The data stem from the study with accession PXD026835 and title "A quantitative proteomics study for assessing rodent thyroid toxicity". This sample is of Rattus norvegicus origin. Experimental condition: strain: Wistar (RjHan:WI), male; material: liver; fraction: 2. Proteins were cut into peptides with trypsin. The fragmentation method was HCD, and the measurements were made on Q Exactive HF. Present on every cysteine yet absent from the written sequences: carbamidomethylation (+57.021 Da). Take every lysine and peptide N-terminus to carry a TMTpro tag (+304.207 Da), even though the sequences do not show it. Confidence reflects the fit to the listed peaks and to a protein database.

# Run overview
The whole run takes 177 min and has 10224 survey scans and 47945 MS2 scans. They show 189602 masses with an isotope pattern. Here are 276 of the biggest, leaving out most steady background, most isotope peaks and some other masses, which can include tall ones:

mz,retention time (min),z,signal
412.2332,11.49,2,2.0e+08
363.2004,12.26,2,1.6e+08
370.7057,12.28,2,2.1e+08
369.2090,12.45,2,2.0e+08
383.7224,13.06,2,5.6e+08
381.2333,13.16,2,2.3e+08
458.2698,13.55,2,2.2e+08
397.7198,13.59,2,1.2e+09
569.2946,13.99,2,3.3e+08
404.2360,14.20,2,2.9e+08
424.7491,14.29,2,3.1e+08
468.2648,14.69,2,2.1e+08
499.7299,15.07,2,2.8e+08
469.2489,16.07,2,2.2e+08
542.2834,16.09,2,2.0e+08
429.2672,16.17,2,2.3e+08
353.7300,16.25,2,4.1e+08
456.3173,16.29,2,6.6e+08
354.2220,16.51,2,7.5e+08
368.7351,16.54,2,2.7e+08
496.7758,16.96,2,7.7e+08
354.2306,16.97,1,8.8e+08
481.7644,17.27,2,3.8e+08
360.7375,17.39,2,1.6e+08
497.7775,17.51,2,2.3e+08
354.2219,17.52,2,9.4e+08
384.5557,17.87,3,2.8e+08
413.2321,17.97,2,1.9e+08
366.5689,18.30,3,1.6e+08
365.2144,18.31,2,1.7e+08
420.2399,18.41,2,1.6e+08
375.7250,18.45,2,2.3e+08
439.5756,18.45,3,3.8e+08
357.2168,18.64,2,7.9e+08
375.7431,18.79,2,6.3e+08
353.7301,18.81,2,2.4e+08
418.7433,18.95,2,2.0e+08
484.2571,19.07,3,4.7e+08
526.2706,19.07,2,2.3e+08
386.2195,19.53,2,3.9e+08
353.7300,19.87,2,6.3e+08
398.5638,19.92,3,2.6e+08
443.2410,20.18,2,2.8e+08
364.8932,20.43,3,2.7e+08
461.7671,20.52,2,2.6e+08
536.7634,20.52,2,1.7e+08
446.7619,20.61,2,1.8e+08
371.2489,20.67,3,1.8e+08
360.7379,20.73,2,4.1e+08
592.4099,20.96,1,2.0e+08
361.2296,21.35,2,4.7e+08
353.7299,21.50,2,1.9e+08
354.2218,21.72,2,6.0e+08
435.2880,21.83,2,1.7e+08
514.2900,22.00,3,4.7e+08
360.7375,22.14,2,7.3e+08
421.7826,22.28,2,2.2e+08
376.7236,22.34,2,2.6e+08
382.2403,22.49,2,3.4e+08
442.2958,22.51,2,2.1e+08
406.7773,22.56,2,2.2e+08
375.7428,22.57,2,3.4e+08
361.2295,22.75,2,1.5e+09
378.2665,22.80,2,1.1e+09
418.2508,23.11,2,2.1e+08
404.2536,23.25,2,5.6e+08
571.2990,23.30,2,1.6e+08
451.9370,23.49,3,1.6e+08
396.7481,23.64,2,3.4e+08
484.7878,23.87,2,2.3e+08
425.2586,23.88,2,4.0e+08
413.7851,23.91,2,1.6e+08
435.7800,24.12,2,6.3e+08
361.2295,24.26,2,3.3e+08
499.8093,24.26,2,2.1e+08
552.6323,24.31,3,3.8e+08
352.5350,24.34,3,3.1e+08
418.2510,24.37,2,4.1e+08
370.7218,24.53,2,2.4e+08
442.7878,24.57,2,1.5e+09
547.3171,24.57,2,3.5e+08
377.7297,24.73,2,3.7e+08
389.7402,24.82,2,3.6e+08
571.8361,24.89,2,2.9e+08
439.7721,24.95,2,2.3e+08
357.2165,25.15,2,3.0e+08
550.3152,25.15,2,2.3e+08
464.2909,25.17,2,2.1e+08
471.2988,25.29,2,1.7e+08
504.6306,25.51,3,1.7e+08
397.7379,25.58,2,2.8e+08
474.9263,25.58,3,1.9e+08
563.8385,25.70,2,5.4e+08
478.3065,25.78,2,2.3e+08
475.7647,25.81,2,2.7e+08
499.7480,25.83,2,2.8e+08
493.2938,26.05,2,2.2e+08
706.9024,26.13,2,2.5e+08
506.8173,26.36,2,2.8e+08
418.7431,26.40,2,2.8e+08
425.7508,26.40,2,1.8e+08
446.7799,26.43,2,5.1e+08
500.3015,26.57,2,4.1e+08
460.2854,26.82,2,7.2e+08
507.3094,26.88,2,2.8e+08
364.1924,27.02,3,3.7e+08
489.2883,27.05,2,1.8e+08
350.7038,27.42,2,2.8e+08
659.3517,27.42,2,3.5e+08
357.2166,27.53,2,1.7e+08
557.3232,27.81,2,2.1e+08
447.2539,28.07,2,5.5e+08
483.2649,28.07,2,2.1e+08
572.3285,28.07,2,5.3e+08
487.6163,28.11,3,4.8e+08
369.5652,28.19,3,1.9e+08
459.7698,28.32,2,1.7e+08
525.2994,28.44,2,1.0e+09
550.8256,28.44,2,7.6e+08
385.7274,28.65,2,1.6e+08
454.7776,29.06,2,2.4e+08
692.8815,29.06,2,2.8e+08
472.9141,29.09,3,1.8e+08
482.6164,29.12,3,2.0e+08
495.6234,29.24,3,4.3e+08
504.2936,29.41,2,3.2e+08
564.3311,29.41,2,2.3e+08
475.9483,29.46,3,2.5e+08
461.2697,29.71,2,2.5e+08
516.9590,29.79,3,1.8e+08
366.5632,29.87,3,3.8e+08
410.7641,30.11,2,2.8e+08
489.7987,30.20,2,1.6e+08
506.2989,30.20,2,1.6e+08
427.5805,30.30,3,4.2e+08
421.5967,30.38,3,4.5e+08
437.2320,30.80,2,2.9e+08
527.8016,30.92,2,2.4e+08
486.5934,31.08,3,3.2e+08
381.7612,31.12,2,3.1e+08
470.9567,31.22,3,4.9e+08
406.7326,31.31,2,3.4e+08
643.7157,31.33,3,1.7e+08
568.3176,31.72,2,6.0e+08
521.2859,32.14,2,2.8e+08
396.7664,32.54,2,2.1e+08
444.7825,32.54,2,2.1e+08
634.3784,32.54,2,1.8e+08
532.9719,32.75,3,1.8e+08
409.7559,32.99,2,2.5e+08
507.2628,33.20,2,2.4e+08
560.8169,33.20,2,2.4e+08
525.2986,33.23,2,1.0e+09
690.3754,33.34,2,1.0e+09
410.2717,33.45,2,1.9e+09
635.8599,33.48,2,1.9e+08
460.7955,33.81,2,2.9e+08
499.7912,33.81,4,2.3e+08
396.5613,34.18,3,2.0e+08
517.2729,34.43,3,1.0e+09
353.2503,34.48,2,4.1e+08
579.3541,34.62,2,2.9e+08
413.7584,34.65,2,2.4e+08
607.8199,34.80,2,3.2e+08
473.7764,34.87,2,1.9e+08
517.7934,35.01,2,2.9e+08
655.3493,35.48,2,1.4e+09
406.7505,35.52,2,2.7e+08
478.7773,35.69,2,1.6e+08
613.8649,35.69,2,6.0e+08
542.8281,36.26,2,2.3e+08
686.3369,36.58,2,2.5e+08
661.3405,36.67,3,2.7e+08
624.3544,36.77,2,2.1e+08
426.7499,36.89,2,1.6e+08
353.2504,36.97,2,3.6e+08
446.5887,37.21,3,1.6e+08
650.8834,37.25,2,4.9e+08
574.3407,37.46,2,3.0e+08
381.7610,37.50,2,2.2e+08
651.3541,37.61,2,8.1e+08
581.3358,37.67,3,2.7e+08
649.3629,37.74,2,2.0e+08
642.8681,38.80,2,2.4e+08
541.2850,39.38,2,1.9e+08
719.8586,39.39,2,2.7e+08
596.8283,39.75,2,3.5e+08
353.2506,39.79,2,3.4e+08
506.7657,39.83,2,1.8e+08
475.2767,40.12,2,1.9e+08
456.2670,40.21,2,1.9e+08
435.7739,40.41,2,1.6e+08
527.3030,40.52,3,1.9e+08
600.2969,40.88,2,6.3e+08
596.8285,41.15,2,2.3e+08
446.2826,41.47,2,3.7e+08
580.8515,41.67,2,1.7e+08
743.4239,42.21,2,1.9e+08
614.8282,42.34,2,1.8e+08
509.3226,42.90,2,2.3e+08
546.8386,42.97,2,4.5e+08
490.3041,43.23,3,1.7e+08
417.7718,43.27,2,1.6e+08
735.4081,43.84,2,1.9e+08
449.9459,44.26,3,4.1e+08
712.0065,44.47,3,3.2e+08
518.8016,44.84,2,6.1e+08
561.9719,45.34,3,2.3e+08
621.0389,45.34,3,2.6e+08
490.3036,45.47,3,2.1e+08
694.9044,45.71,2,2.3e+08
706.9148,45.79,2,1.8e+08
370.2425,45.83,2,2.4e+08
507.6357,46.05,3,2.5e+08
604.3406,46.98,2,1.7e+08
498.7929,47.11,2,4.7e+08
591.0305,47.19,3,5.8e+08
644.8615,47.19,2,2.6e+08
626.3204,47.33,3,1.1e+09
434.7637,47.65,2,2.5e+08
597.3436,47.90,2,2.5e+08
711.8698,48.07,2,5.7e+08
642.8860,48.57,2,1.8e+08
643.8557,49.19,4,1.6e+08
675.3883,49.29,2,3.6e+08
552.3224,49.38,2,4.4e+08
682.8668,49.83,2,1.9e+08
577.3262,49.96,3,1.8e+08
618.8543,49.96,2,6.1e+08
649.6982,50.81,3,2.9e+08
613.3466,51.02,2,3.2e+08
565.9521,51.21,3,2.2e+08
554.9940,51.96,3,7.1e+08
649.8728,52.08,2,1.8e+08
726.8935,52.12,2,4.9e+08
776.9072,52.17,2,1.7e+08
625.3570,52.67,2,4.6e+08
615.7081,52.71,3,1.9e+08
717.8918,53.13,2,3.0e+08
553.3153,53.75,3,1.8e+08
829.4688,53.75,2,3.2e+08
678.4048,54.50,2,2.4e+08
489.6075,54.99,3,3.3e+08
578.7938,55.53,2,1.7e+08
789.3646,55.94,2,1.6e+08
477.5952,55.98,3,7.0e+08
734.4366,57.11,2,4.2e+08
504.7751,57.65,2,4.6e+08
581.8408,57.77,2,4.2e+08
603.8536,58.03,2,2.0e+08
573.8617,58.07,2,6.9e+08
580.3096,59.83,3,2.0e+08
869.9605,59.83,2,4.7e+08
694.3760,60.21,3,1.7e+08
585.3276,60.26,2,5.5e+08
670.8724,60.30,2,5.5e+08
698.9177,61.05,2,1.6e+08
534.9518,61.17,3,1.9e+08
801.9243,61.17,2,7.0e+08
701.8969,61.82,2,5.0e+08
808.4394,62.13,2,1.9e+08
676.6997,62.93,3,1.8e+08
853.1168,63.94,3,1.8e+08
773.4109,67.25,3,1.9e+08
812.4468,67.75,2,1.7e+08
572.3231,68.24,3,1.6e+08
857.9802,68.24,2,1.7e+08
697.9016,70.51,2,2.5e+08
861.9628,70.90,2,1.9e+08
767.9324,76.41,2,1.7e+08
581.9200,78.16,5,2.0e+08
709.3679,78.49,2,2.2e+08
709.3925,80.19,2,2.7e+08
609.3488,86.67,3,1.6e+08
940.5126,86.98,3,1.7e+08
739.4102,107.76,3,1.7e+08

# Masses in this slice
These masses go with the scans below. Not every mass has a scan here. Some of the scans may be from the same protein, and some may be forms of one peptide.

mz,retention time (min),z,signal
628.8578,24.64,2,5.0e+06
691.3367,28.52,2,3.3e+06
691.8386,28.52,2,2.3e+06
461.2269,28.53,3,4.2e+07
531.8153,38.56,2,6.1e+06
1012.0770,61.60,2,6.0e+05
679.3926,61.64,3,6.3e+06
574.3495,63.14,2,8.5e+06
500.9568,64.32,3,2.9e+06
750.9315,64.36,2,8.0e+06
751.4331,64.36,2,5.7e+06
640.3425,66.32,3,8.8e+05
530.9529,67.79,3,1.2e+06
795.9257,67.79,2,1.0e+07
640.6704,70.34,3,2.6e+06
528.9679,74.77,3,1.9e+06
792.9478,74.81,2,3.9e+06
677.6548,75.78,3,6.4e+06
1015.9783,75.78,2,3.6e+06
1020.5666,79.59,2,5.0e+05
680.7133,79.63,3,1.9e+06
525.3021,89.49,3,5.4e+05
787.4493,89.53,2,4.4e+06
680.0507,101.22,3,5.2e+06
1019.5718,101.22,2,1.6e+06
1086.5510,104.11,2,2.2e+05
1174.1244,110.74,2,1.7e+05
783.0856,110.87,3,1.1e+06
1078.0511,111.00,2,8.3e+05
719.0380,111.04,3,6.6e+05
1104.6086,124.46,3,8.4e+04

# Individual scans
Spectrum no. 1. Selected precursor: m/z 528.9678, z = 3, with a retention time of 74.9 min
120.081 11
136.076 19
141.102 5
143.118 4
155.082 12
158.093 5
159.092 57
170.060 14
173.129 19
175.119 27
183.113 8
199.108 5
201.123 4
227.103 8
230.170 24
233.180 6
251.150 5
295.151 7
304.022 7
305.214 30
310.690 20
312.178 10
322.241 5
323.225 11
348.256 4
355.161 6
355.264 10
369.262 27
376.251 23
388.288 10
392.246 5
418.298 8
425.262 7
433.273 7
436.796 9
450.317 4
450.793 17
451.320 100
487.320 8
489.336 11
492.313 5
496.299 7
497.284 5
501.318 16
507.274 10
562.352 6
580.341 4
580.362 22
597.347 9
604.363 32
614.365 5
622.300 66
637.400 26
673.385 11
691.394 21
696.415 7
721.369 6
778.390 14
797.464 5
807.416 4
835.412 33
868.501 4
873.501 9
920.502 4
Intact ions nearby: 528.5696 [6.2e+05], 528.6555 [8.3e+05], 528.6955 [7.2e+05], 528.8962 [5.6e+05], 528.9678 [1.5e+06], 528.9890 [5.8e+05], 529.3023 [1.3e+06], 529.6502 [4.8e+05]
Best candidate: SDDVGGLWK (99%)
Protein: Flavin-containing monooxygenase 3 (Fmo3, Q9EQ76)
Marked peaks: 451.320: y1+, 622.300: b3+, 159.092: immonium W, 835.412: b6+, 305.214: tag ion, 637.400: y2+, 310.690: y2-NH3++, 778.390: b5+, 507.274: b2+, 721.369: b4+, 392.246: b1+, 807.416: a6+

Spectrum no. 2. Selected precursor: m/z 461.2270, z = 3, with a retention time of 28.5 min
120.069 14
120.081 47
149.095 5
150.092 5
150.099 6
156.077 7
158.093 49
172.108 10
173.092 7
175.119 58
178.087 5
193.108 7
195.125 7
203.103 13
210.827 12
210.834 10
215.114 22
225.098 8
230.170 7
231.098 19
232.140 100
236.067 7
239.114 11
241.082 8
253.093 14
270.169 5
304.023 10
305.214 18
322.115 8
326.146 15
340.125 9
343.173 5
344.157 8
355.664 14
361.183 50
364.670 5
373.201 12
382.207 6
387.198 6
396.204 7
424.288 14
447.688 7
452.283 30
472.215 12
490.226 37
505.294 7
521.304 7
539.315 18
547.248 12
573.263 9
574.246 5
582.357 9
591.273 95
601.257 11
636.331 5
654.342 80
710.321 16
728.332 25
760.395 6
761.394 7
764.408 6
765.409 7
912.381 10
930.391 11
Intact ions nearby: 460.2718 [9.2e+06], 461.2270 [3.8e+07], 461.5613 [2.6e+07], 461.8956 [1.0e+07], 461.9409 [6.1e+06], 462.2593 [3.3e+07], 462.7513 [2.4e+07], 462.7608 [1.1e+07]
Best candidate: FSDHTEEGR (99%)
Protein: Flavin-containing monooxygenase 3 (Fmo3, Q9EQ76)
Marked peaks: 232.140: y2+, 591.273: y5+, 654.342: b3+, 175.119: y1+, 361.183: y3+, 158.093: y1-NH3+, 120.081: immonium F, 490.226: y4+, 452.283: b1+, 728.332: y6+, 215.114: y2-NH3+, 231.098: int(TE), 539.315: b2+, 305.214: tag ion, 710.321: y6-H2O+, 355.664: y6-H2O++, 424.288: a1+, 253.093: int(DH), 203.103: int(TE-CO), 472.215: y4-H2O+, 930.391: y8+, 239.114: int(HT), 912.381: y8-H2O+, 573.263: y5-H2O+, 340.125: int(SDH), 322.115: int(SDH-H2O), 225.098: int(DH-CO), 344.157: y3-NH3+, 396.204: b4++, 521.304: b2-H2O+, 387.198: b4-H2O++, 364.670: y6++, 574.246: y5-NH3+, 343.173: y3-H2O+, 636.331: b3-H2O+

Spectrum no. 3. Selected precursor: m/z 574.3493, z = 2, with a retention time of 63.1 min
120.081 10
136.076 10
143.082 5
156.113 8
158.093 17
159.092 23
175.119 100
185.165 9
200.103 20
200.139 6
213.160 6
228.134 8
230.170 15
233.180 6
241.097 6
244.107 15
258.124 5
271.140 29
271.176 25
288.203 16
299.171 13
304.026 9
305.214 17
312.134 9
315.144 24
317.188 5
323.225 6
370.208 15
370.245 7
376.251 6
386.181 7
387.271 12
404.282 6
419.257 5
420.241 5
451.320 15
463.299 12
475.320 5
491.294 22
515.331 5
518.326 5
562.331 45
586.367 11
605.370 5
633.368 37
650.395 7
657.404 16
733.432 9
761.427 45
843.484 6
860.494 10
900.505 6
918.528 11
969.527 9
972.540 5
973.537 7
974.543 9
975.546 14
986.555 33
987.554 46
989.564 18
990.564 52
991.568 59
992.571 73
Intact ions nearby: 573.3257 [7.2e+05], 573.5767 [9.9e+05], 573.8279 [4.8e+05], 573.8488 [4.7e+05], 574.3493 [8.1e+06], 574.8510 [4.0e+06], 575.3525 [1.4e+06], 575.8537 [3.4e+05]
Best candidate: WAAQVIR (99%)
Protein: Flavin-containing monooxygenase 3 (Fmo3, Q9EQ76)
Marked peaks: 175.119: y1+, 562.331: b2+, 761.427: b4+, 633.368: b3+, 271.140: int(AAQ), 271.176: y2-NH3+, 159.092: immonium W, 491.294: b1+, 305.214: tag ion, 158.093: y1-NH3+, 288.203: y2+, 657.404: y6+, 370.208: int(AAQV), 299.171: int(AQV), 463.299: a1+, 387.271: y3+, 586.367: y5+, 860.494: b5+, 733.432: a4+, 370.245: y3-NH3+, 515.331: y4+, 605.370: a3+

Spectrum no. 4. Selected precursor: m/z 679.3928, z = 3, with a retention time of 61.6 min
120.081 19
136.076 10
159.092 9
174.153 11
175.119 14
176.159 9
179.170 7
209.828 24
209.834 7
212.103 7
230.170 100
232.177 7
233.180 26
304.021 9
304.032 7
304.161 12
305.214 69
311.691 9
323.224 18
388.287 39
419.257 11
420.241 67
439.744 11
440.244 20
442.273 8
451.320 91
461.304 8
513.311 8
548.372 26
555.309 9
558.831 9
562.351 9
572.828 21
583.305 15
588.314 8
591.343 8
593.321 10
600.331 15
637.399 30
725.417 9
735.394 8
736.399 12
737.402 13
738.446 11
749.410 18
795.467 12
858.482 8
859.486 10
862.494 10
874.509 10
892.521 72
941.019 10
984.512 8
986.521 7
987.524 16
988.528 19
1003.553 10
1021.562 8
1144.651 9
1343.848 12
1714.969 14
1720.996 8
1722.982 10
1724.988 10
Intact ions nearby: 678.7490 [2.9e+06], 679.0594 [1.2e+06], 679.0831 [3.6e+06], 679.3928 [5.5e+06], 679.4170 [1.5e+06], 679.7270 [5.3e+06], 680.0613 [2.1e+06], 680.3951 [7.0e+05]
Best candidate: DYKEPGTWK (99%)
Protein: Flavin-containing monooxygenase 3 (Fmo3, Q9EQ76)
Marked peaks: 451.320: y1+, 892.521: y5+, 305.214: tag ion, 420.241: b1+, 637.399: y2+, 572.828: b4++, 583.305: b2+, 795.467: y4+, 738.446: y3+, 136.076: immonium Y, 1003.553: y6-H2O+, 874.509: y5-H2O+, 1144.651: b4+, 159.092: immonium W, 725.417: int(YKE), 555.309: a2+, 1021.562: y6+

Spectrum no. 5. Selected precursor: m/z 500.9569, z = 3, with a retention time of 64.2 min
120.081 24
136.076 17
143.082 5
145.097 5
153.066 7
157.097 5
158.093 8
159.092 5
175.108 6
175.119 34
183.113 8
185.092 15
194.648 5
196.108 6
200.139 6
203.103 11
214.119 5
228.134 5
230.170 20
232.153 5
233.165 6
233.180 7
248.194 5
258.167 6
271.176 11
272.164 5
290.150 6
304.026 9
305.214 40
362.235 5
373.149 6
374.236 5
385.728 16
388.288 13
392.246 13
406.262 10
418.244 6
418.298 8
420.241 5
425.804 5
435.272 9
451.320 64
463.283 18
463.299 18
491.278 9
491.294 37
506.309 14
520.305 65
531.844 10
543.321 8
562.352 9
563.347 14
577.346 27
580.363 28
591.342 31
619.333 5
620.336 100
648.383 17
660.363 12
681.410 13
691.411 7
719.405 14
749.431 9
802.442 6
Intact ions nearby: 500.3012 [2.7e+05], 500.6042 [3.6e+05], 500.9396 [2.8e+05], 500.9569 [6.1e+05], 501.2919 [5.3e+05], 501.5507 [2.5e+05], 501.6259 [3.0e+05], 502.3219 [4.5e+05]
Best candidate: WEVTTEK (98%)
Protein: Flavin-containing monooxygenase 3 (Fmo3, Q9EQ76)
Marked peaks: 620.336: b2+, 451.320: y1+, 305.214: tag ion, 491.294: b1+, 580.363: y2+, 463.299: a1+, 719.405: b3+, 681.410: y3+, 562.352: y2-H2O+, 691.411: a3+, 802.442: b4-H2O+, 159.092: immonium W

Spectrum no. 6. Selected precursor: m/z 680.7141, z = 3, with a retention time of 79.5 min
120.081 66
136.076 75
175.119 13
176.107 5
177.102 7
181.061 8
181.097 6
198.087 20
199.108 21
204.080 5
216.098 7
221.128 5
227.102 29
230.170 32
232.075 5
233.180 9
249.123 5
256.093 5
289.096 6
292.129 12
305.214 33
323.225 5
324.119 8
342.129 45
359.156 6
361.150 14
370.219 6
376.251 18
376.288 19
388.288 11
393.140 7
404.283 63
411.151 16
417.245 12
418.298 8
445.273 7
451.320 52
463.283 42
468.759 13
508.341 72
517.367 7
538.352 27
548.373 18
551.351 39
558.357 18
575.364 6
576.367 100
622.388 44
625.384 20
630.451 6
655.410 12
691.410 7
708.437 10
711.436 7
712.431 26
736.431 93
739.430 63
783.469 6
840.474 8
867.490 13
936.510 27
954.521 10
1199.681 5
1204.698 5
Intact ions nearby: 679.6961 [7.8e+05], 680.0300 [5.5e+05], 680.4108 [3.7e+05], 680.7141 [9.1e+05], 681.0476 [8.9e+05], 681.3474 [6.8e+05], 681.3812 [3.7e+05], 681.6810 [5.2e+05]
Best candidate: ASIYQSVFTNSSK (99%)
Protein: Flavin-containing monooxygenase 3 (Fmo3, Q9EQ76)
Marked peaks: 576.367: b3+, 136.076: immonium Y, 120.081: immonium F, 739.430: b4+, 451.320: y1+, 463.283: b2+, 305.214: tag ion, 936.510: b6-H2O+, 538.352: y2+, 625.384: y3+, 198.087: int(QS-H2O), 558.357: b3-H2O+, 376.251: b1+, 548.373: a3+, 867.490: b5+, 292.129: int(YQ), 954.521: b6+, 840.474: y5+, 445.273: b2-H2O+, 216.098: int(QS), 711.436: a4+, 370.219: y4++, 221.128: int(FT-CO), 249.123: int(FT)

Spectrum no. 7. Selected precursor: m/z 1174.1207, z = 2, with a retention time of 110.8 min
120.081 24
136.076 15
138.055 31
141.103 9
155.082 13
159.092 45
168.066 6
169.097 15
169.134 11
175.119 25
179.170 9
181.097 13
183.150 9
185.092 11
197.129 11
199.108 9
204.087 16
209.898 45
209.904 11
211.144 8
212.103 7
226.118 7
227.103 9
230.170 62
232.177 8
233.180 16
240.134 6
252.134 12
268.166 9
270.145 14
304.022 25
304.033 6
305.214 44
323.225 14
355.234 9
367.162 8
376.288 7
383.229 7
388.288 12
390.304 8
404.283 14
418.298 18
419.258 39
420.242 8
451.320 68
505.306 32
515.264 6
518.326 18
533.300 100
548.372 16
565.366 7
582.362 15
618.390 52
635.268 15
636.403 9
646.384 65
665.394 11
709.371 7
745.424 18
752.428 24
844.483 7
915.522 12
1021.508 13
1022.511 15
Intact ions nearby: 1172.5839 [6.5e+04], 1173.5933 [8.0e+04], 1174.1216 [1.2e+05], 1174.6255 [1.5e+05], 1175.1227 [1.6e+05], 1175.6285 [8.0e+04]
Best candidate: NNLPTAISDWWYMK (99%)
Protein: Flavin-containing monooxygenase 3 (Fmo3, Q9EQ76)
Marked peaks: 533.300: b2+, 451.320: y1+, 646.384: b3+, 618.390: a3+, 159.092: immonium W, 305.214: tag ion, 419.258: b1+, 505.306: a2+, 745.424: y3+, 582.362: y2+, 136.076: immonium Y, 270.145: int(PTA), 252.134: int(PTA-H2O), 915.522: b6+, 383.229: int(LPTA), 844.483: b5+

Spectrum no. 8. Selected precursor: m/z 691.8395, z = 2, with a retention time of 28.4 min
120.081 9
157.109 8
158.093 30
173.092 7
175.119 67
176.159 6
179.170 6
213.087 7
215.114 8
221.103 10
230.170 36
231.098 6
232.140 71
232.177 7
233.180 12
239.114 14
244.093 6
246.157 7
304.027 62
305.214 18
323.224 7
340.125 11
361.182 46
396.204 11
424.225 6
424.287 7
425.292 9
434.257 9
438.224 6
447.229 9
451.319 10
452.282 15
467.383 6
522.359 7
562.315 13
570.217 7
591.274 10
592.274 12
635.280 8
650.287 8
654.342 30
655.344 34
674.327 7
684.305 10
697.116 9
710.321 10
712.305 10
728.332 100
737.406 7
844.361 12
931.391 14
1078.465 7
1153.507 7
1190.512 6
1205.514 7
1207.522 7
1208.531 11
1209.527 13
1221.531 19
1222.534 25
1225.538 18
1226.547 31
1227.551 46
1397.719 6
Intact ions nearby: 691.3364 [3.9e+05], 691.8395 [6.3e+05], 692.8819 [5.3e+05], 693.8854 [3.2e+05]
Best candidate: FSDHTEEGR selected as M+1 (99%)
Protein: Flavin-containing monooxygenase 3 (Fmo3, Q9EQ76)
Marked peaks: 728.332: y6+, 232.140: y2+, 175.119: y1+, 361.182: y3+, 655.344: b3+ isotope, 158.093: y1-NH3+, 654.342: b3+, 305.214: tag ion, 452.282: b1+, 592.274: y5+ isotope, 396.204: b4++, 340.125: int(SDH), 591.274: y5+, 710.321: y6-H2O+, 120.081: immonium F, 215.114: y2-NH3+, 157.109: y1-H2O+, 424.287: a1+

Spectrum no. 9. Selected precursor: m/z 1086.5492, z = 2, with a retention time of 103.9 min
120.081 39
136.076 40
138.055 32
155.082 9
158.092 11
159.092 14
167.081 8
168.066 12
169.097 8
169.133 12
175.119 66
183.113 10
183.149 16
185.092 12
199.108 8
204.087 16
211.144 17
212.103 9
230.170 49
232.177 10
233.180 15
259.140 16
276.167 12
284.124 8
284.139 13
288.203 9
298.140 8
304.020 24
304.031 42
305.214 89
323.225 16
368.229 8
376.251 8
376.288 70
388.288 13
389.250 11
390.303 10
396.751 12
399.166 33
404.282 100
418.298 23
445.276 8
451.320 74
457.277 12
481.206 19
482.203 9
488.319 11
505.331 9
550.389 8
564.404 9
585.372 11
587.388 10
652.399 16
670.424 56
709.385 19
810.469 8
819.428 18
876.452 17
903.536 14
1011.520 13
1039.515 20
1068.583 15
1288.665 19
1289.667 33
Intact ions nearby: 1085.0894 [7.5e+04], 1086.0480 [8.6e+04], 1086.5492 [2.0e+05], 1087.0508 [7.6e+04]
Best candidate: VWNDGYPWDM[+15.9949]VVITR selected as M+1 (95%)
Protein: Flavin-containing monooxygenase 3 (Fmo3, Q9EQ76)
Marked peaks: 404.282: b1+, 305.214: tag ion, 376.288: a1+, 175.119: y1+, 670.424: y6-CH4SO+, 136.076: immonium Y, 1289.667: y11-CH4SO+ isotope, 399.166: int(PWD), 1039.515: b6+, 1288.665: y11-CH4SO+, 819.428: b4+, 876.452: b5+, 259.140: y2-NH3+, 1068.583: y9-CH4SO+, 159.092: immonium W, 1011.520: a6+, 276.167: y2+, 158.092: y1-NH3+, 389.250: y3+, 488.319: y4+, 587.388: y5+

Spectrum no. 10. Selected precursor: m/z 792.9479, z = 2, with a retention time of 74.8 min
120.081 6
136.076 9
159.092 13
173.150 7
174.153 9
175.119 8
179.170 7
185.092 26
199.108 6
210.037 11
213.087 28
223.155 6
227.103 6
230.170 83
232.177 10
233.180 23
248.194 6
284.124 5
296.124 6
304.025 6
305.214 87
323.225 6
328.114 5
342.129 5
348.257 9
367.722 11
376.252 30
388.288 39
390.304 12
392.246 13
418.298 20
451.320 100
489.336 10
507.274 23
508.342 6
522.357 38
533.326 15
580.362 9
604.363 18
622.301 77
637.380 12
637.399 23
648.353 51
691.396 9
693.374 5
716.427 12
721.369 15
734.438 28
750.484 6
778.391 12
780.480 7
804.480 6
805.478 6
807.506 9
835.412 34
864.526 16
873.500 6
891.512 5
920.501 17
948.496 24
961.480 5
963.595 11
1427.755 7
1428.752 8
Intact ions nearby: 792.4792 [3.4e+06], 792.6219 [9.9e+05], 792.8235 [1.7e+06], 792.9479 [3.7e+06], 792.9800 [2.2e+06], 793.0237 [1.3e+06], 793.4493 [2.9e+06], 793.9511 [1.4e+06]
The same neutral mass as scan 1, at another charge and at about the same time. Shared peaks include that scan's b1+, b2+, b3+, b4+, b5+, b6+, y1+ and y2+.
Best candidate: SDDVGGLWK (99%)
Protein: Flavin-containing monooxygenase 3 (Fmo3, Q9EQ76)
Marked peaks: 451.320: y1+, 305.214: tag ion, 622.301: b3+, 835.412: b6+, 948.496: b7+, 507.274: b2+, 637.399: y2+, 920.501: a7+, 864.526: y5+, 721.369: b4+, 392.246: b1+, 159.092: immonium W, 778.391: b5+, 963.595: y6+, 807.506: y4+, 750.484: y3+, 693.374: a4+
Another precursor seems to contribute: AIDSLSIEK (2+, m/z 792.48): 489.336: b2+, 580.362: y2+, 604.363: b3+, 691.396: b4+, 780.480: y4+, 804.480: b5+, 891.512: b6+

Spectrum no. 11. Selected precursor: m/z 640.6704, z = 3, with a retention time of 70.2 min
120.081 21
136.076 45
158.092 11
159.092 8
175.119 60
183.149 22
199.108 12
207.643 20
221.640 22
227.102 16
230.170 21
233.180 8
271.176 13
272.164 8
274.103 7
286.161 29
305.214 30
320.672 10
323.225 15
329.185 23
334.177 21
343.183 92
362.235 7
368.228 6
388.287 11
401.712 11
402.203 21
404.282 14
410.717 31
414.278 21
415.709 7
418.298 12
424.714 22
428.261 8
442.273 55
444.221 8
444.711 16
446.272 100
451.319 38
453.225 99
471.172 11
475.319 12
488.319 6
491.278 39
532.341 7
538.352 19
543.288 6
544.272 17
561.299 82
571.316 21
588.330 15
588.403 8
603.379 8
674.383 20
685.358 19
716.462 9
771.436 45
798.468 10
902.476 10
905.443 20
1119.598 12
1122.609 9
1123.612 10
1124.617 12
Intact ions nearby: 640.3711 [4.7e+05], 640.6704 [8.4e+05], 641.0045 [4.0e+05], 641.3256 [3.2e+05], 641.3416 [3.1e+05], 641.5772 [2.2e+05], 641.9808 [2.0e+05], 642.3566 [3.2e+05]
Best candidate: HENYGLMPLN[+0.9840]GTLR (99%)
Protein: Flavin-containing monooxygenase 3 (Fmo3, Q9EQ76)
Marked peaks: 446.272: y4+, 453.225: b5++, 343.183: b3++, 561.299: y5+, 175.119: y1+, 442.273: b1+, 136.076: immonium Y, 771.436: y7+, 305.214: tag ion, 286.161: b2++, 329.185: y6-NH3++, 221.640: b1++, 424.714: b4++, 571.316: b2+, 414.278: a1+, 334.177: b3-H2O++, 905.443: b5+, 674.383: y6+, 685.358: b3+, 544.272: y5-NH3+, 444.711: b5-NH3++, 271.176: y2-NH3+, 158.092: y1-NH3+, 902.476: y8+, 444.221: b5-H2O++, 428.261: y4-H2O+, 415.709: b4-H2O++, 274.103: int(N[+0.9840]GT), 543.288: y5-H2O+

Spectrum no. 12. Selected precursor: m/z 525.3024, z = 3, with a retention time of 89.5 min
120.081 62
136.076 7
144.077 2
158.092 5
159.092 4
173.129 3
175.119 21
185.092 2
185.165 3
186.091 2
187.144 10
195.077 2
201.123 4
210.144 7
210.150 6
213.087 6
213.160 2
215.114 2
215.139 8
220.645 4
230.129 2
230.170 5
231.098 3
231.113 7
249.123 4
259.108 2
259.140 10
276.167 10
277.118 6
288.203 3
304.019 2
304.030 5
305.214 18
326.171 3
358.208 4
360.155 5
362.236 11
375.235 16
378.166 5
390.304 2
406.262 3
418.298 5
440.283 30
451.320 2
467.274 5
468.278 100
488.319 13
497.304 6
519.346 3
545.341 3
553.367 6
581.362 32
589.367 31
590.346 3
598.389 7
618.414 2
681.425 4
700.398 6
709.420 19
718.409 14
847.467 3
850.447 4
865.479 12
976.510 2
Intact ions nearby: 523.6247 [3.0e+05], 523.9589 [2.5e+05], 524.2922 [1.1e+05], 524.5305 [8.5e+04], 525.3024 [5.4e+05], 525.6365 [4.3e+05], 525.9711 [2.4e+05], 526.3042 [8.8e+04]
Best candidate: YIQFETLVTR (99%)
Protein: Flavin-containing monooxygenase 3 (Fmo3, Q9EQ76)
Marked peaks: 468.278: b1+, 120.081: immonium F, 581.362: b2+, 589.367: y5+, 440.283: a1+, 175.119: y1+, 709.420: b3+, 305.214: tag ion, 375.235: y3+, 718.409: y6+, 488.319: y4+, 865.479: y7+, 187.144: int(TL-CO), 259.140: y2-NH3+, 276.167: y2+, 215.139: int(TL), 136.076: immonium Y, 700.398: y6-H2O+, 277.118: int(FE), 553.367: a2+, 213.087: int(ET-H2O), 360.155: int(FET-H2O), 378.166: int(FET), 158.092: y1-NH3+, 358.208: y3-NH3+, 249.123: int(FE-CO), 681.425: a3+, 201.123: int(VT), 185.165: int(LV-CO), 847.467: y7-H2O+, 231.098: int(ET), 173.129: int(VT-CO), 976.510: y8-NH3+, 213.160: int(LV), 259.108: int(FE-H2O)

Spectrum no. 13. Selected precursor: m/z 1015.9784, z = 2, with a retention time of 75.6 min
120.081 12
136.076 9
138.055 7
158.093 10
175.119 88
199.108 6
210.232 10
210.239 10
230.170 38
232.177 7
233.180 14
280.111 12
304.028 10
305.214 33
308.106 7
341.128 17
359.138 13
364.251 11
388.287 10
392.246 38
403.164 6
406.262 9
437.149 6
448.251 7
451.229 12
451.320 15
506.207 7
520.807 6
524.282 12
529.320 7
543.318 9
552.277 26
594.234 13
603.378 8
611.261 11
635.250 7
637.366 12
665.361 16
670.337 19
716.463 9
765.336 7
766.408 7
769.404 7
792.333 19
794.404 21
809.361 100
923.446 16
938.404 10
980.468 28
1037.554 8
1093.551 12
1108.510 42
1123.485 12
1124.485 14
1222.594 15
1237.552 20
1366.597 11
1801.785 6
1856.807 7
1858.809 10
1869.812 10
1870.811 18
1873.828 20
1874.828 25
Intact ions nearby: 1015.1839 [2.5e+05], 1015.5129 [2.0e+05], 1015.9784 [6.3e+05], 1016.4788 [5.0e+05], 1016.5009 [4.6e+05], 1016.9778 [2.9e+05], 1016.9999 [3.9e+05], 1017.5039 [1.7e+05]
Best candidate: SCLEEGLEPTCFER (99%)
Protein: Flavin-containing monooxygenase 3 (Fmo3, Q9EQ76)
Marked peaks: 809.361: y6+, 175.119: y1+, 1108.510: y9+, 392.246: b1+, 305.214: tag ion, 980.468: b6+, 552.277: b2+, 794.404: b4+, 1237.552: y10+, 792.333: y6-NH3+, 341.128: int(PTC-H2O), 665.361: b3+, 923.446: b5+, 1222.594: b8+, 594.234: y4-NH3+, 359.138: int(PTC), 637.366: a3+, 524.282: a2+, 120.081: immonium F, 1093.551: b7+, 280.111: int(CF-CO), 451.229: y3+, 1366.597: y11+, 364.251: a1+, 611.261: y4+, 938.404: y7+, 158.093: y1-NH3+, 308.106: int(CF), 635.250: int(PTCFE), 766.408: a4+, 506.207: int(PTCF), 403.164: int(CLE), 437.149: int(CFE), 199.108: int(PT)

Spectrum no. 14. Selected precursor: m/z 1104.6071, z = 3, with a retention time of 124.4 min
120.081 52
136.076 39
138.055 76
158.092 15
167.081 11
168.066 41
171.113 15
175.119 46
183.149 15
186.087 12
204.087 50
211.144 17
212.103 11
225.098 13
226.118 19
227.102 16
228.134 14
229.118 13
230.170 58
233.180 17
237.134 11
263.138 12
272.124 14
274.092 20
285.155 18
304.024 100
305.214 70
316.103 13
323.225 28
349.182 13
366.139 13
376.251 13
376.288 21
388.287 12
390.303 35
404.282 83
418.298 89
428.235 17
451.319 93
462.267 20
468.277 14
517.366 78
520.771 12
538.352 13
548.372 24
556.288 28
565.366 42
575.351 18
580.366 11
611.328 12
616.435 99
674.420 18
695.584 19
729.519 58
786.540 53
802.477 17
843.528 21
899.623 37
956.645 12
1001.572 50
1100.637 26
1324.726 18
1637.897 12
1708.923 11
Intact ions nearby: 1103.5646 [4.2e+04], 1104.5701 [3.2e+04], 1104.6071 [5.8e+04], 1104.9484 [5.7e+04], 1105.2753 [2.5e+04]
Best candidate: VLVIGLGNSGCDIAAELSHVAQQVIISSR selected as M+1 (90%); or VLVIGLGN[+0.9840]SGCDIAAELSHVAQQVIISSR (10%)
Protein: Flavin-containing monooxygenase 3 (Fmo3, Q9EQ76)
Marked peaks (top candidate): 616.435: b3+, 404.282: b1+, 517.366: b2+, 305.214: tag ion, 729.519: b4+, 786.540: b5+, 1001.572: y9+, 175.119: y1+, 899.623: b6+, 1100.637: y10+, 376.288: a1+, 462.267: y4+, 1324.726: y12+, 674.420: y6+, 575.351: y5+, 285.155: int(LGN), 802.477: y7+, 158.092: y1-NH3+, 272.124: int(AAE), 228.134: int(GLG), 349.182: y3+, 956.645: b7+, 1637.897: y15+, 1708.923: y16+

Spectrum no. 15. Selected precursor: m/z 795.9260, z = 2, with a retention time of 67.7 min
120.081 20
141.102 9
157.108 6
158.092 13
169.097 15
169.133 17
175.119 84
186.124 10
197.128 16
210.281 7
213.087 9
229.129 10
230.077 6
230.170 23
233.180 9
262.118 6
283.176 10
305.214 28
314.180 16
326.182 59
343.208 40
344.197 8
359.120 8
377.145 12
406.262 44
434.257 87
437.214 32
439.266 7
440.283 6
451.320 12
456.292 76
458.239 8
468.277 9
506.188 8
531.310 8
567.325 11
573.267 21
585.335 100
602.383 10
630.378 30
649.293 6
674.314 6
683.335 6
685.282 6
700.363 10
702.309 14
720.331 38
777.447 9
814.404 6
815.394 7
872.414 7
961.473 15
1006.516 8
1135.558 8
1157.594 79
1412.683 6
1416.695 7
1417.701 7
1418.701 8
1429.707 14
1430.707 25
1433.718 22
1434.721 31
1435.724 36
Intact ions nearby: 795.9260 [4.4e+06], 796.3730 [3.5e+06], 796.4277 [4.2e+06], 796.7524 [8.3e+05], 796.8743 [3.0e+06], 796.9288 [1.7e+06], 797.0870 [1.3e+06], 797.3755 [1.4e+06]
Best candidate: EPVFNDELPAR (99%)
Protein: Flavin-containing monooxygenase 3 (Fmo3, Q9EQ76)
Marked peaks: 585.335: y5+, 434.257: b1+, 175.119: y1+, 1157.594: y10+, 456.292: y4+, 326.182: y3-NH3+, 406.262: a1+, 343.208: y3+, 630.378: b3+, 305.214: tag ion, 573.267: int(PVFND), 120.081: immonium F, 169.133: int(PV-CO), 197.128: int(PV), 961.473: y8+, 169.097: int(PA), 702.309: int(PVFNDE), 158.092: y1-NH3+, 377.145: int(FND), 567.325: y5-H2O+, 602.383: a3+, 229.129: y2-NH3+, 700.363: y6+, 141.102: int(PA-CO), 777.447: b4+, 1006.516: b6+, 1135.558: b7+, 458.239: int(PVFN), 344.197: int(PVF), 531.310: b2+, 359.120: int(NDE), 506.188: int(FNDE), 439.266: y4-NH3+, 814.404: y7+, 683.335: y6-NH3+, 230.077: int(ND), 157.108: y1-H2O+, 262.118: int(FN)

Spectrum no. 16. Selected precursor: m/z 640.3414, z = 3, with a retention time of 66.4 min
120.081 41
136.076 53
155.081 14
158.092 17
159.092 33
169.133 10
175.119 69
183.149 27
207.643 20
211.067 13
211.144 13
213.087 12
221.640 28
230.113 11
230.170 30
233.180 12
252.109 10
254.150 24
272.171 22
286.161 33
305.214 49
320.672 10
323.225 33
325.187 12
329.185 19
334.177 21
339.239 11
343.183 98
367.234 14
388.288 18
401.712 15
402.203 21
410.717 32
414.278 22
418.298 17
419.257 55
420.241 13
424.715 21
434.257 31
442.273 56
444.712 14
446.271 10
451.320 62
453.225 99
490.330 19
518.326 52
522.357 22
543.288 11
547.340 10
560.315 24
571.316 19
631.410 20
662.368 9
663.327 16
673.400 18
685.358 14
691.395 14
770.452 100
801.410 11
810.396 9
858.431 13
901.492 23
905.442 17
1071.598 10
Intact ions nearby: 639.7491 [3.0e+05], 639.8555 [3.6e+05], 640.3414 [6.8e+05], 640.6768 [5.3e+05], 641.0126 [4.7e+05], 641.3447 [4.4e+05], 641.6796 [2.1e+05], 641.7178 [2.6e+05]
Against scan 11, the neutral mass is about 0.99 Da lighter. Recurring here: scan 11's b2++, b3+, b3++, b4++, b5+, b5++, y1+ and y4+. Moved by the same mass: that scan's y5+ to 560.315, y6+ to 673.400, y7+ to 770.452, y8+ to 901.492.
Best candidate: HENYGLMPLNGTLR (99%)
Protein: Flavin-containing monooxygenase 3 (Fmo3, Q9EQ76)
Marked peaks: 770.452: y7+, 453.225: b5++, 343.183: b3++, 175.119: y1+, 442.273: b1+, 136.076: immonium Y, 305.214: tag ion, 286.161: b2++, 221.640: b1++, 183.149: int(PL-CO), 560.315: y5+, 901.492: y8+, 414.278: a1+, 334.177: b3-H2O++, 424.715: b4++, 571.316: b2+, 673.400: y6+, 905.442: b5+, 158.092: y1-NH3+, 685.358: b3+, 444.712: b5-NH3++, 211.144: int(PL), 325.187: int(PLN), 543.288: y5-NH3+, 1071.598: y10+, 446.271: y4+

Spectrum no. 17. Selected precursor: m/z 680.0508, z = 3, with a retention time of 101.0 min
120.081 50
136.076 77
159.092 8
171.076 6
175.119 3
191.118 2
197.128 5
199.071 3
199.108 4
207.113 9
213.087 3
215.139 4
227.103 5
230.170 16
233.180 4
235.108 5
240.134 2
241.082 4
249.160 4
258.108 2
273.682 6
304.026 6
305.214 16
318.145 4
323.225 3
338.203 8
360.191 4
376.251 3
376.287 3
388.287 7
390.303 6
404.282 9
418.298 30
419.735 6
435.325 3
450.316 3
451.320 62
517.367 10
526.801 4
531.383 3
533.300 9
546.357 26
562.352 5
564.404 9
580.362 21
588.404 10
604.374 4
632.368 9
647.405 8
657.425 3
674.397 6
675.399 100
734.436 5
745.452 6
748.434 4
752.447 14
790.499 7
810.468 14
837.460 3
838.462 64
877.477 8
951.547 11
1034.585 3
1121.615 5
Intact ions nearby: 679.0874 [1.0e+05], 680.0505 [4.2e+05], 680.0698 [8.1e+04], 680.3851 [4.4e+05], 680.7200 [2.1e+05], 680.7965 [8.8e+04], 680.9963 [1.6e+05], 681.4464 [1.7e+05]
Best candidate: LQEYITSFATEK (99%)
Protein: Flavin-containing monooxygenase 3 (Fmo3, Q9EQ76)
Marked peaks: 675.399: b3+, 136.076: immonium Y, 838.462: b4+, 451.320: y1+, 120.081: immonium F, 418.298: b1+, 546.357: b2+, 580.362: y2+, 305.214: tag ion, 752.447: y4+, 810.468: a4+, 951.547: b5+, 207.113: int(SF-CO), 647.405: a3+, 390.303: a1+, 562.352: y2-H2O+, 734.436: y4-H2O+, 197.128: int(IT-H2O), 1121.615: b7-H2O+, 235.108: int(SF), 215.139: int(IT), 1034.585: b6-H2O+, 258.108: int(QE)

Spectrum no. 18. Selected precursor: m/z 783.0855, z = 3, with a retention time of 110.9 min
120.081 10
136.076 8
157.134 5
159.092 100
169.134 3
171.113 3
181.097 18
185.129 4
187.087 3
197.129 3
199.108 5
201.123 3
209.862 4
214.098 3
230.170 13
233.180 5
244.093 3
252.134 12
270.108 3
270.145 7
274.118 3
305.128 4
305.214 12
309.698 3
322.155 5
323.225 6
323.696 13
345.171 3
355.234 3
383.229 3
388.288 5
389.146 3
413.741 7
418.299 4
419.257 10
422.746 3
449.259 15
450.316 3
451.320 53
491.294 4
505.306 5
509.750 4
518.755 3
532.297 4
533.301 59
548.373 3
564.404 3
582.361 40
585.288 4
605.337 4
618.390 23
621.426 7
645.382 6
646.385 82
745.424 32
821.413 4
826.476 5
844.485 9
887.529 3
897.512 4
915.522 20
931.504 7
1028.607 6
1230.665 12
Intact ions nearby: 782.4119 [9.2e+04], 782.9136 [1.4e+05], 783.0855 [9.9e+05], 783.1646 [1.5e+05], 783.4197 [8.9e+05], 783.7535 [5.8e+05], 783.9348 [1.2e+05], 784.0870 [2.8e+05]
The same neutral mass as scan 7, in a different charge state and at about the same time. Recurring here: scan 7's b1+, b2+, b3+, b5+, b6+, y1+, y2+ and y3+.
Best candidate: NNLPTAISDWWYMK (99%)
Protein: Flavin-containing monooxygenase 3 (Fmo3, Q9EQ76)
Marked peaks: 159.092: immonium W, 646.385: b3+, 533.301: b2+, 451.320: y1+, 582.361: y2+, 745.424: y3+, 618.390: a3+, 915.522: b6+, 181.097: int(PT-H2O), 305.214: tag ion, 252.134: int(PTA-H2O), 1230.665: b9+, 419.257: b1+, 844.485: b5+, 136.076: immonium Y, 270.145: int(PTA), 931.504: y4+, 1028.607: b7+, 199.108: int(PT), 505.306: a2+, 826.476: b5-H2O+, 157.134: int(AI-CO), 185.129: int(AI), 585.288: int(PTAISD), 897.512: b6-H2O+, 201.123: int(IS), 383.229: int(LPTA), 887.529: a6+, 389.146: int(SDW), 171.113: int(PT-CO)

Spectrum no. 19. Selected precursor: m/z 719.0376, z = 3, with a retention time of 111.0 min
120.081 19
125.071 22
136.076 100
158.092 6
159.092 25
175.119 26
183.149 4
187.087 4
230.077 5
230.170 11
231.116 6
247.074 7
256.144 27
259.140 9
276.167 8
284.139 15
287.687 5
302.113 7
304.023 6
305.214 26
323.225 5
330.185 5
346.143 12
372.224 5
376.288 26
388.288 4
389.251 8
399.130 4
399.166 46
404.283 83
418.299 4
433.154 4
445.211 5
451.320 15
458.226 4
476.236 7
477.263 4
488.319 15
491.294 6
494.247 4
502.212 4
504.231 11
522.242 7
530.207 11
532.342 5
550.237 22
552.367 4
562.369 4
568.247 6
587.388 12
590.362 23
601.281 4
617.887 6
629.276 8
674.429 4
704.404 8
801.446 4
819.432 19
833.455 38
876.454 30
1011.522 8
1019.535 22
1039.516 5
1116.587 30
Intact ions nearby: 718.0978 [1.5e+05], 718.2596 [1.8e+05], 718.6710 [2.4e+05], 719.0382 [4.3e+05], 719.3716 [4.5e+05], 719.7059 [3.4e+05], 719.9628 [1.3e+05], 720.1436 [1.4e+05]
Best candidate: VWNDGYPWDMVVITR (99%)
Protein: Flavin-containing monooxygenase 3 (Fmo3, Q9EQ76)
Marked peaks: 136.076: immonium Y, 404.283: b1+, 399.166: int(PWD), 833.455: y7+, 1116.587: y9+, 876.454: b5+, 256.144: int(PW-CO), 305.214: tag ion, 376.288: a1+, 175.119: y1+, 159.092: immonium W, 590.362: b2+, 1019.535: y8+, 819.432: b4+, 284.139: int(PW), 488.319: y4+, 346.143: int(DMV), 587.388: y5+, 530.207: int(PWDM), 259.140: y2-NH3+, 1011.522: a6+, 629.276: int(PWDMV), 704.404: b3+, 389.251: y3+, 276.167: y2+, 247.074: int(DM), 302.113: int(WD), 231.116: int(MV), 158.092: y1-NH3+, 330.185: int(MVV), 445.211: int(DMVV), 230.077: int(ND), 1039.516: b6+, 372.224: y3-NH3+, 562.369: a2+, 433.154: int(WDM)

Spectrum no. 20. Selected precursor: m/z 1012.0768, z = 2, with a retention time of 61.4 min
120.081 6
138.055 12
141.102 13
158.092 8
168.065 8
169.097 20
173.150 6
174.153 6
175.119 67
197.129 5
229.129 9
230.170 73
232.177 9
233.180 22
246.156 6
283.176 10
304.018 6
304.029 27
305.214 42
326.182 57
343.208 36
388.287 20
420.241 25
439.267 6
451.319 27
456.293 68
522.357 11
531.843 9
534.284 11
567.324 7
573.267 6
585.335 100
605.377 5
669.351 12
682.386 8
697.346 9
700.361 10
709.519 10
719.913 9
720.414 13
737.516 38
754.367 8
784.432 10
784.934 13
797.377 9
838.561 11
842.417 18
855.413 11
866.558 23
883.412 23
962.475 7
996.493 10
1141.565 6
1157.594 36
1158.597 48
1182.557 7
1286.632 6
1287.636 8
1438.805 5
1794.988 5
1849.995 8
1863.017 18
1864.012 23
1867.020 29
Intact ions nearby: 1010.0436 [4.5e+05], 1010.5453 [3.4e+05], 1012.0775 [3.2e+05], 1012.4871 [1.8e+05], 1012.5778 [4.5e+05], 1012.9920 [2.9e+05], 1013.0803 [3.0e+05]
Against scan 15, the neutral mass is about 432.30 Da heavier. Shared peaks include that scan's y1+, y3+, y4+, y5+, y6+ and y10+. Shifted by that mass: scan 15's b1+ to 866.558 (b2+ here), b6+ to 1438.805 (b7+ here).
Best candidate: KEPVFNDELPAR (99%)
Protein: Flavin-containing monooxygenase 3 (Fmo3, Q9EQ76)
Marked peaks: 585.335: y5+, 456.293: y4+, 175.119: y1+, 326.182: y3-NH3+, 1158.597: y10+ isotope, 305.214: tag ion, 737.516: b1+, 343.208: y3+, 1157.594: y10+, 866.558: b2+, 169.097: int(PA), 720.414: b7++ isotope, 784.934: b8++ isotope, 141.102: int(PA-CO), 838.561: a2+, 709.519: a1+, 784.432: b8++, 700.361: y6+, 797.377: y7-NH3+, 229.129: y2-NH3+, 719.913: b7++, 158.092: y1-NH3+, 1287.636: y11+ isotope, 567.324: y5-H2O+, 573.267: int(PVFND), 1286.632: y11+, 246.156: y2+, 120.081: immonium F, 439.267: y4-NH3+, 197.129: int(PV), 1438.805: b7+

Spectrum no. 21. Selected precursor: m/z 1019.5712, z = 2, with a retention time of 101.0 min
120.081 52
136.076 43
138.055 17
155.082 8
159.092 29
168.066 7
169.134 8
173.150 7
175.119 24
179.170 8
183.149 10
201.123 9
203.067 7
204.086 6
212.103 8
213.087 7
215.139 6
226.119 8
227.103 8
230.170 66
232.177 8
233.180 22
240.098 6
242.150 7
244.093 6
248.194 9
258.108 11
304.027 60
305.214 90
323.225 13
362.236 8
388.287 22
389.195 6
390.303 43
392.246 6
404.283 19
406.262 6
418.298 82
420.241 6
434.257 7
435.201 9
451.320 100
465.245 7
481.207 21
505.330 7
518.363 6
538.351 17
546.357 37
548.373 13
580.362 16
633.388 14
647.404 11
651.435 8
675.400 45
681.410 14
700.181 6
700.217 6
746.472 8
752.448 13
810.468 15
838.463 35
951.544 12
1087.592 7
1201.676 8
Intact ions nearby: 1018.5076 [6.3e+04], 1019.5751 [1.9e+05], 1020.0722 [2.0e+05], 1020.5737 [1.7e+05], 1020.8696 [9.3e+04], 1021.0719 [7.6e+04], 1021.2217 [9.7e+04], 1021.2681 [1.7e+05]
The same neutral mass as scan 17, at another charge and at about the same time. Recurring here: scan 17's b1+, b2+, b3+, b4+, b5+, y1+, y2+ and y4+.
Best candidate: LQEYITSFATEK (99%)
Protein: Flavin-containing monooxygenase 3 (Fmo3, Q9EQ76)
Marked peaks: 451.320: y1+, 305.214: tag ion, 418.298: b1+, 120.081: immonium F, 675.400: b3+, 390.303: a1+, 136.076: immonium Y, 546.357: b2+, 838.463: b4+, 580.362: y2+, 810.468: a4+, 681.410: y3+, 752.448: y4+, 951.544: b5+, 258.108: int(QE), 647.404: a3+, 1087.592: y7+, 518.363: a2+, 215.139: int(IT), 240.098: int(QE-H2O)

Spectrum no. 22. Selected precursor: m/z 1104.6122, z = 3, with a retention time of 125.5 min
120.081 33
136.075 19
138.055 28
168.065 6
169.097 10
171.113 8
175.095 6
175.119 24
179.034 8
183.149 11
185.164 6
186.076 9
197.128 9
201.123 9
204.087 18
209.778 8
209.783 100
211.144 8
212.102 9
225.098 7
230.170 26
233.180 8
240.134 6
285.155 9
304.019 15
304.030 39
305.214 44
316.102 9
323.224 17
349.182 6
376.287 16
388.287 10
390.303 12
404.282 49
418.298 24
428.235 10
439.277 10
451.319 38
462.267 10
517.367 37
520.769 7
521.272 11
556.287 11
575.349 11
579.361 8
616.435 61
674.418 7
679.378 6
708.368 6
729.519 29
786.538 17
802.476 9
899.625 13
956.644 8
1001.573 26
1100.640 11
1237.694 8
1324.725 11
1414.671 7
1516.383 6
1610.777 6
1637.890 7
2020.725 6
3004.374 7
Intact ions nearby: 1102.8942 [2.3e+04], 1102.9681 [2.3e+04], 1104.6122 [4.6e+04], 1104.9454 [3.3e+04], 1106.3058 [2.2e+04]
Best candidate: VLVIGLGNSGCDIAAELSHVAQQVIISSR selected as M+1 (99%)
Protein: Flavin-containing monooxygenase 3 (Fmo3, Q9EQ76)
Marked peaks: 616.435: b3+, 404.282: b1+, 305.214: tag ion, 517.367: b2+, 729.519: b4+, 1001.573: y9+, 175.119: y1+, 786.538: b5+, 376.287: a1+, 899.625: b6+, 1324.725: y12+, 1100.640: y10+, 575.349: y5+, 462.267: y4+, 802.476: y7+, 285.155: int(LGN), 1237.694: y11+, 956.644: b7+, 1637.890: y15+, 674.418: y6+, 349.182: y3+, 175.095: y3++

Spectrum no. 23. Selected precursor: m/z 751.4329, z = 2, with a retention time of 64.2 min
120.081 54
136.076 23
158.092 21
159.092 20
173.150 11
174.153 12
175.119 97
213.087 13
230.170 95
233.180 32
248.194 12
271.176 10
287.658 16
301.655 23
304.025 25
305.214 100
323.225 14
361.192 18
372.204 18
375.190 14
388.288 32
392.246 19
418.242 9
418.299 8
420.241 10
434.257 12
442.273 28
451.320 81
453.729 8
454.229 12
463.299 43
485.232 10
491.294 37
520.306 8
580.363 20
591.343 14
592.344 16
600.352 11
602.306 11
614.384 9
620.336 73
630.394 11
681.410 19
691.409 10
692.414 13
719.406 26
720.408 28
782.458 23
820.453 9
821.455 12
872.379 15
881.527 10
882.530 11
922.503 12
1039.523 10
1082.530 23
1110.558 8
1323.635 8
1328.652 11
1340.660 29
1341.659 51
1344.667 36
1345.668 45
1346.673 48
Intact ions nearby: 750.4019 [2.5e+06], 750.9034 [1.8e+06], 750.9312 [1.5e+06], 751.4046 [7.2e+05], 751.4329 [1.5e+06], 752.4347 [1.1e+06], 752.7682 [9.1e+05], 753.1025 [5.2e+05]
Best candidate: WEVTTEK selected as M+1 (99%)
Protein: Flavin-containing monooxygenase 3 (Fmo3, Q9EQ76)
Marked peaks: 305.214: tag ion, 451.320: y1+, 620.336: b2+, 463.299: a1+, 491.294: b1+, 720.408: b3+ isotope, 719.406: b3+, 782.458: y4+, 159.092: immonium W, 580.363: y2+, 681.410: y3+, 592.344: a2+, 692.414: a3+ isotope, 821.455: b4+ isotope, 882.530: y5+ isotope, 691.409: a3+, 881.527: y5+, 820.453: b4+

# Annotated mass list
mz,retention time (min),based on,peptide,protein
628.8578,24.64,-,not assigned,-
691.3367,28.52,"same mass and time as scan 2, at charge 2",FSDHTEEGR,Fmo3
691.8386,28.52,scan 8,FSDHTEEGR selected as M+1,Fmo3
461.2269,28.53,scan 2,FSDHTEEGR,Fmo3
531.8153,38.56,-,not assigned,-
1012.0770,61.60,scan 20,KEPVFNDELPAR,Fmo3
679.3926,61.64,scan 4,DYKEPGTWK,Fmo3
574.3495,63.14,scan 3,WAAQVIR,Fmo3
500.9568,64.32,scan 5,WEVTTEK,Fmo3
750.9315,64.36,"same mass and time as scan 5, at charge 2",WEVTTEK,Fmo3
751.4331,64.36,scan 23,WEVTTEK selected as M+1,Fmo3
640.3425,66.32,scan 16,HENYGLMPLNGTLR,Fmo3
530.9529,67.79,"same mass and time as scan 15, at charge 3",EPVFNDELPAR,Fmo3
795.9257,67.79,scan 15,EPVFNDELPAR,Fmo3
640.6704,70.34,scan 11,HENYGLMPLN[+0.9840]GTLR,Fmo3
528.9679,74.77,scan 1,SDDVGGLWK,Fmo3
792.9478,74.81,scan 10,SDDVGGLWK,Fmo3
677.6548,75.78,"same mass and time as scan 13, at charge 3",SCLEEGLEPTCFER,Fmo3
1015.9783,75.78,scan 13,SCLEEGLEPTCFER,Fmo3
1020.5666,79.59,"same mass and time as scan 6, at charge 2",ASIYQSVFTNSSK,Fmo3
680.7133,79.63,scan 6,ASIYQSVFTNSSK,Fmo3
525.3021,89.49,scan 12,YIQFETLVTR,Fmo3
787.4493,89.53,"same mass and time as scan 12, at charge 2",YIQFETLVTR,Fmo3
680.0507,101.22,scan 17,LQEYITSFATEK,Fmo3
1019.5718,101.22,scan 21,LQEYITSFATEK,Fmo3
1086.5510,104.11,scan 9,VWNDGYPWDM[+15.9949]VVITR selected as M+1,Fmo3
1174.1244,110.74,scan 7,NNLPTAISDWWYMK,Fmo3
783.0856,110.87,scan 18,NNLPTAISDWWYMK,Fmo3
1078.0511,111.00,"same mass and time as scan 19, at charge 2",VWNDGYPWDMVVITR,Fmo3
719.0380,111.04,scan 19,VWNDGYPWDMVVITR,Fmo3
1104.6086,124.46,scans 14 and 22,VLVIGLGNSGCDIAAELSHVAQQVIISSR selected as M+1,Fmo3

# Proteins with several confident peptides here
- Scans 1, 2, 3, 4, 5, 6, 7, 8, 9, 10, 11, 12, 13, 14, 15, 16, 17, 18, 19, 20, 21, 22 and 23: 15 peptides of Flavin-containing monooxygenase 3 (Fmo3, Q9EQ76). These scans cover residues 20-64, 87-98, 103-112, 125-131, 175-183, 187-215, 224-238, 245-258, 266-291 and 388-394 of its 531 residues.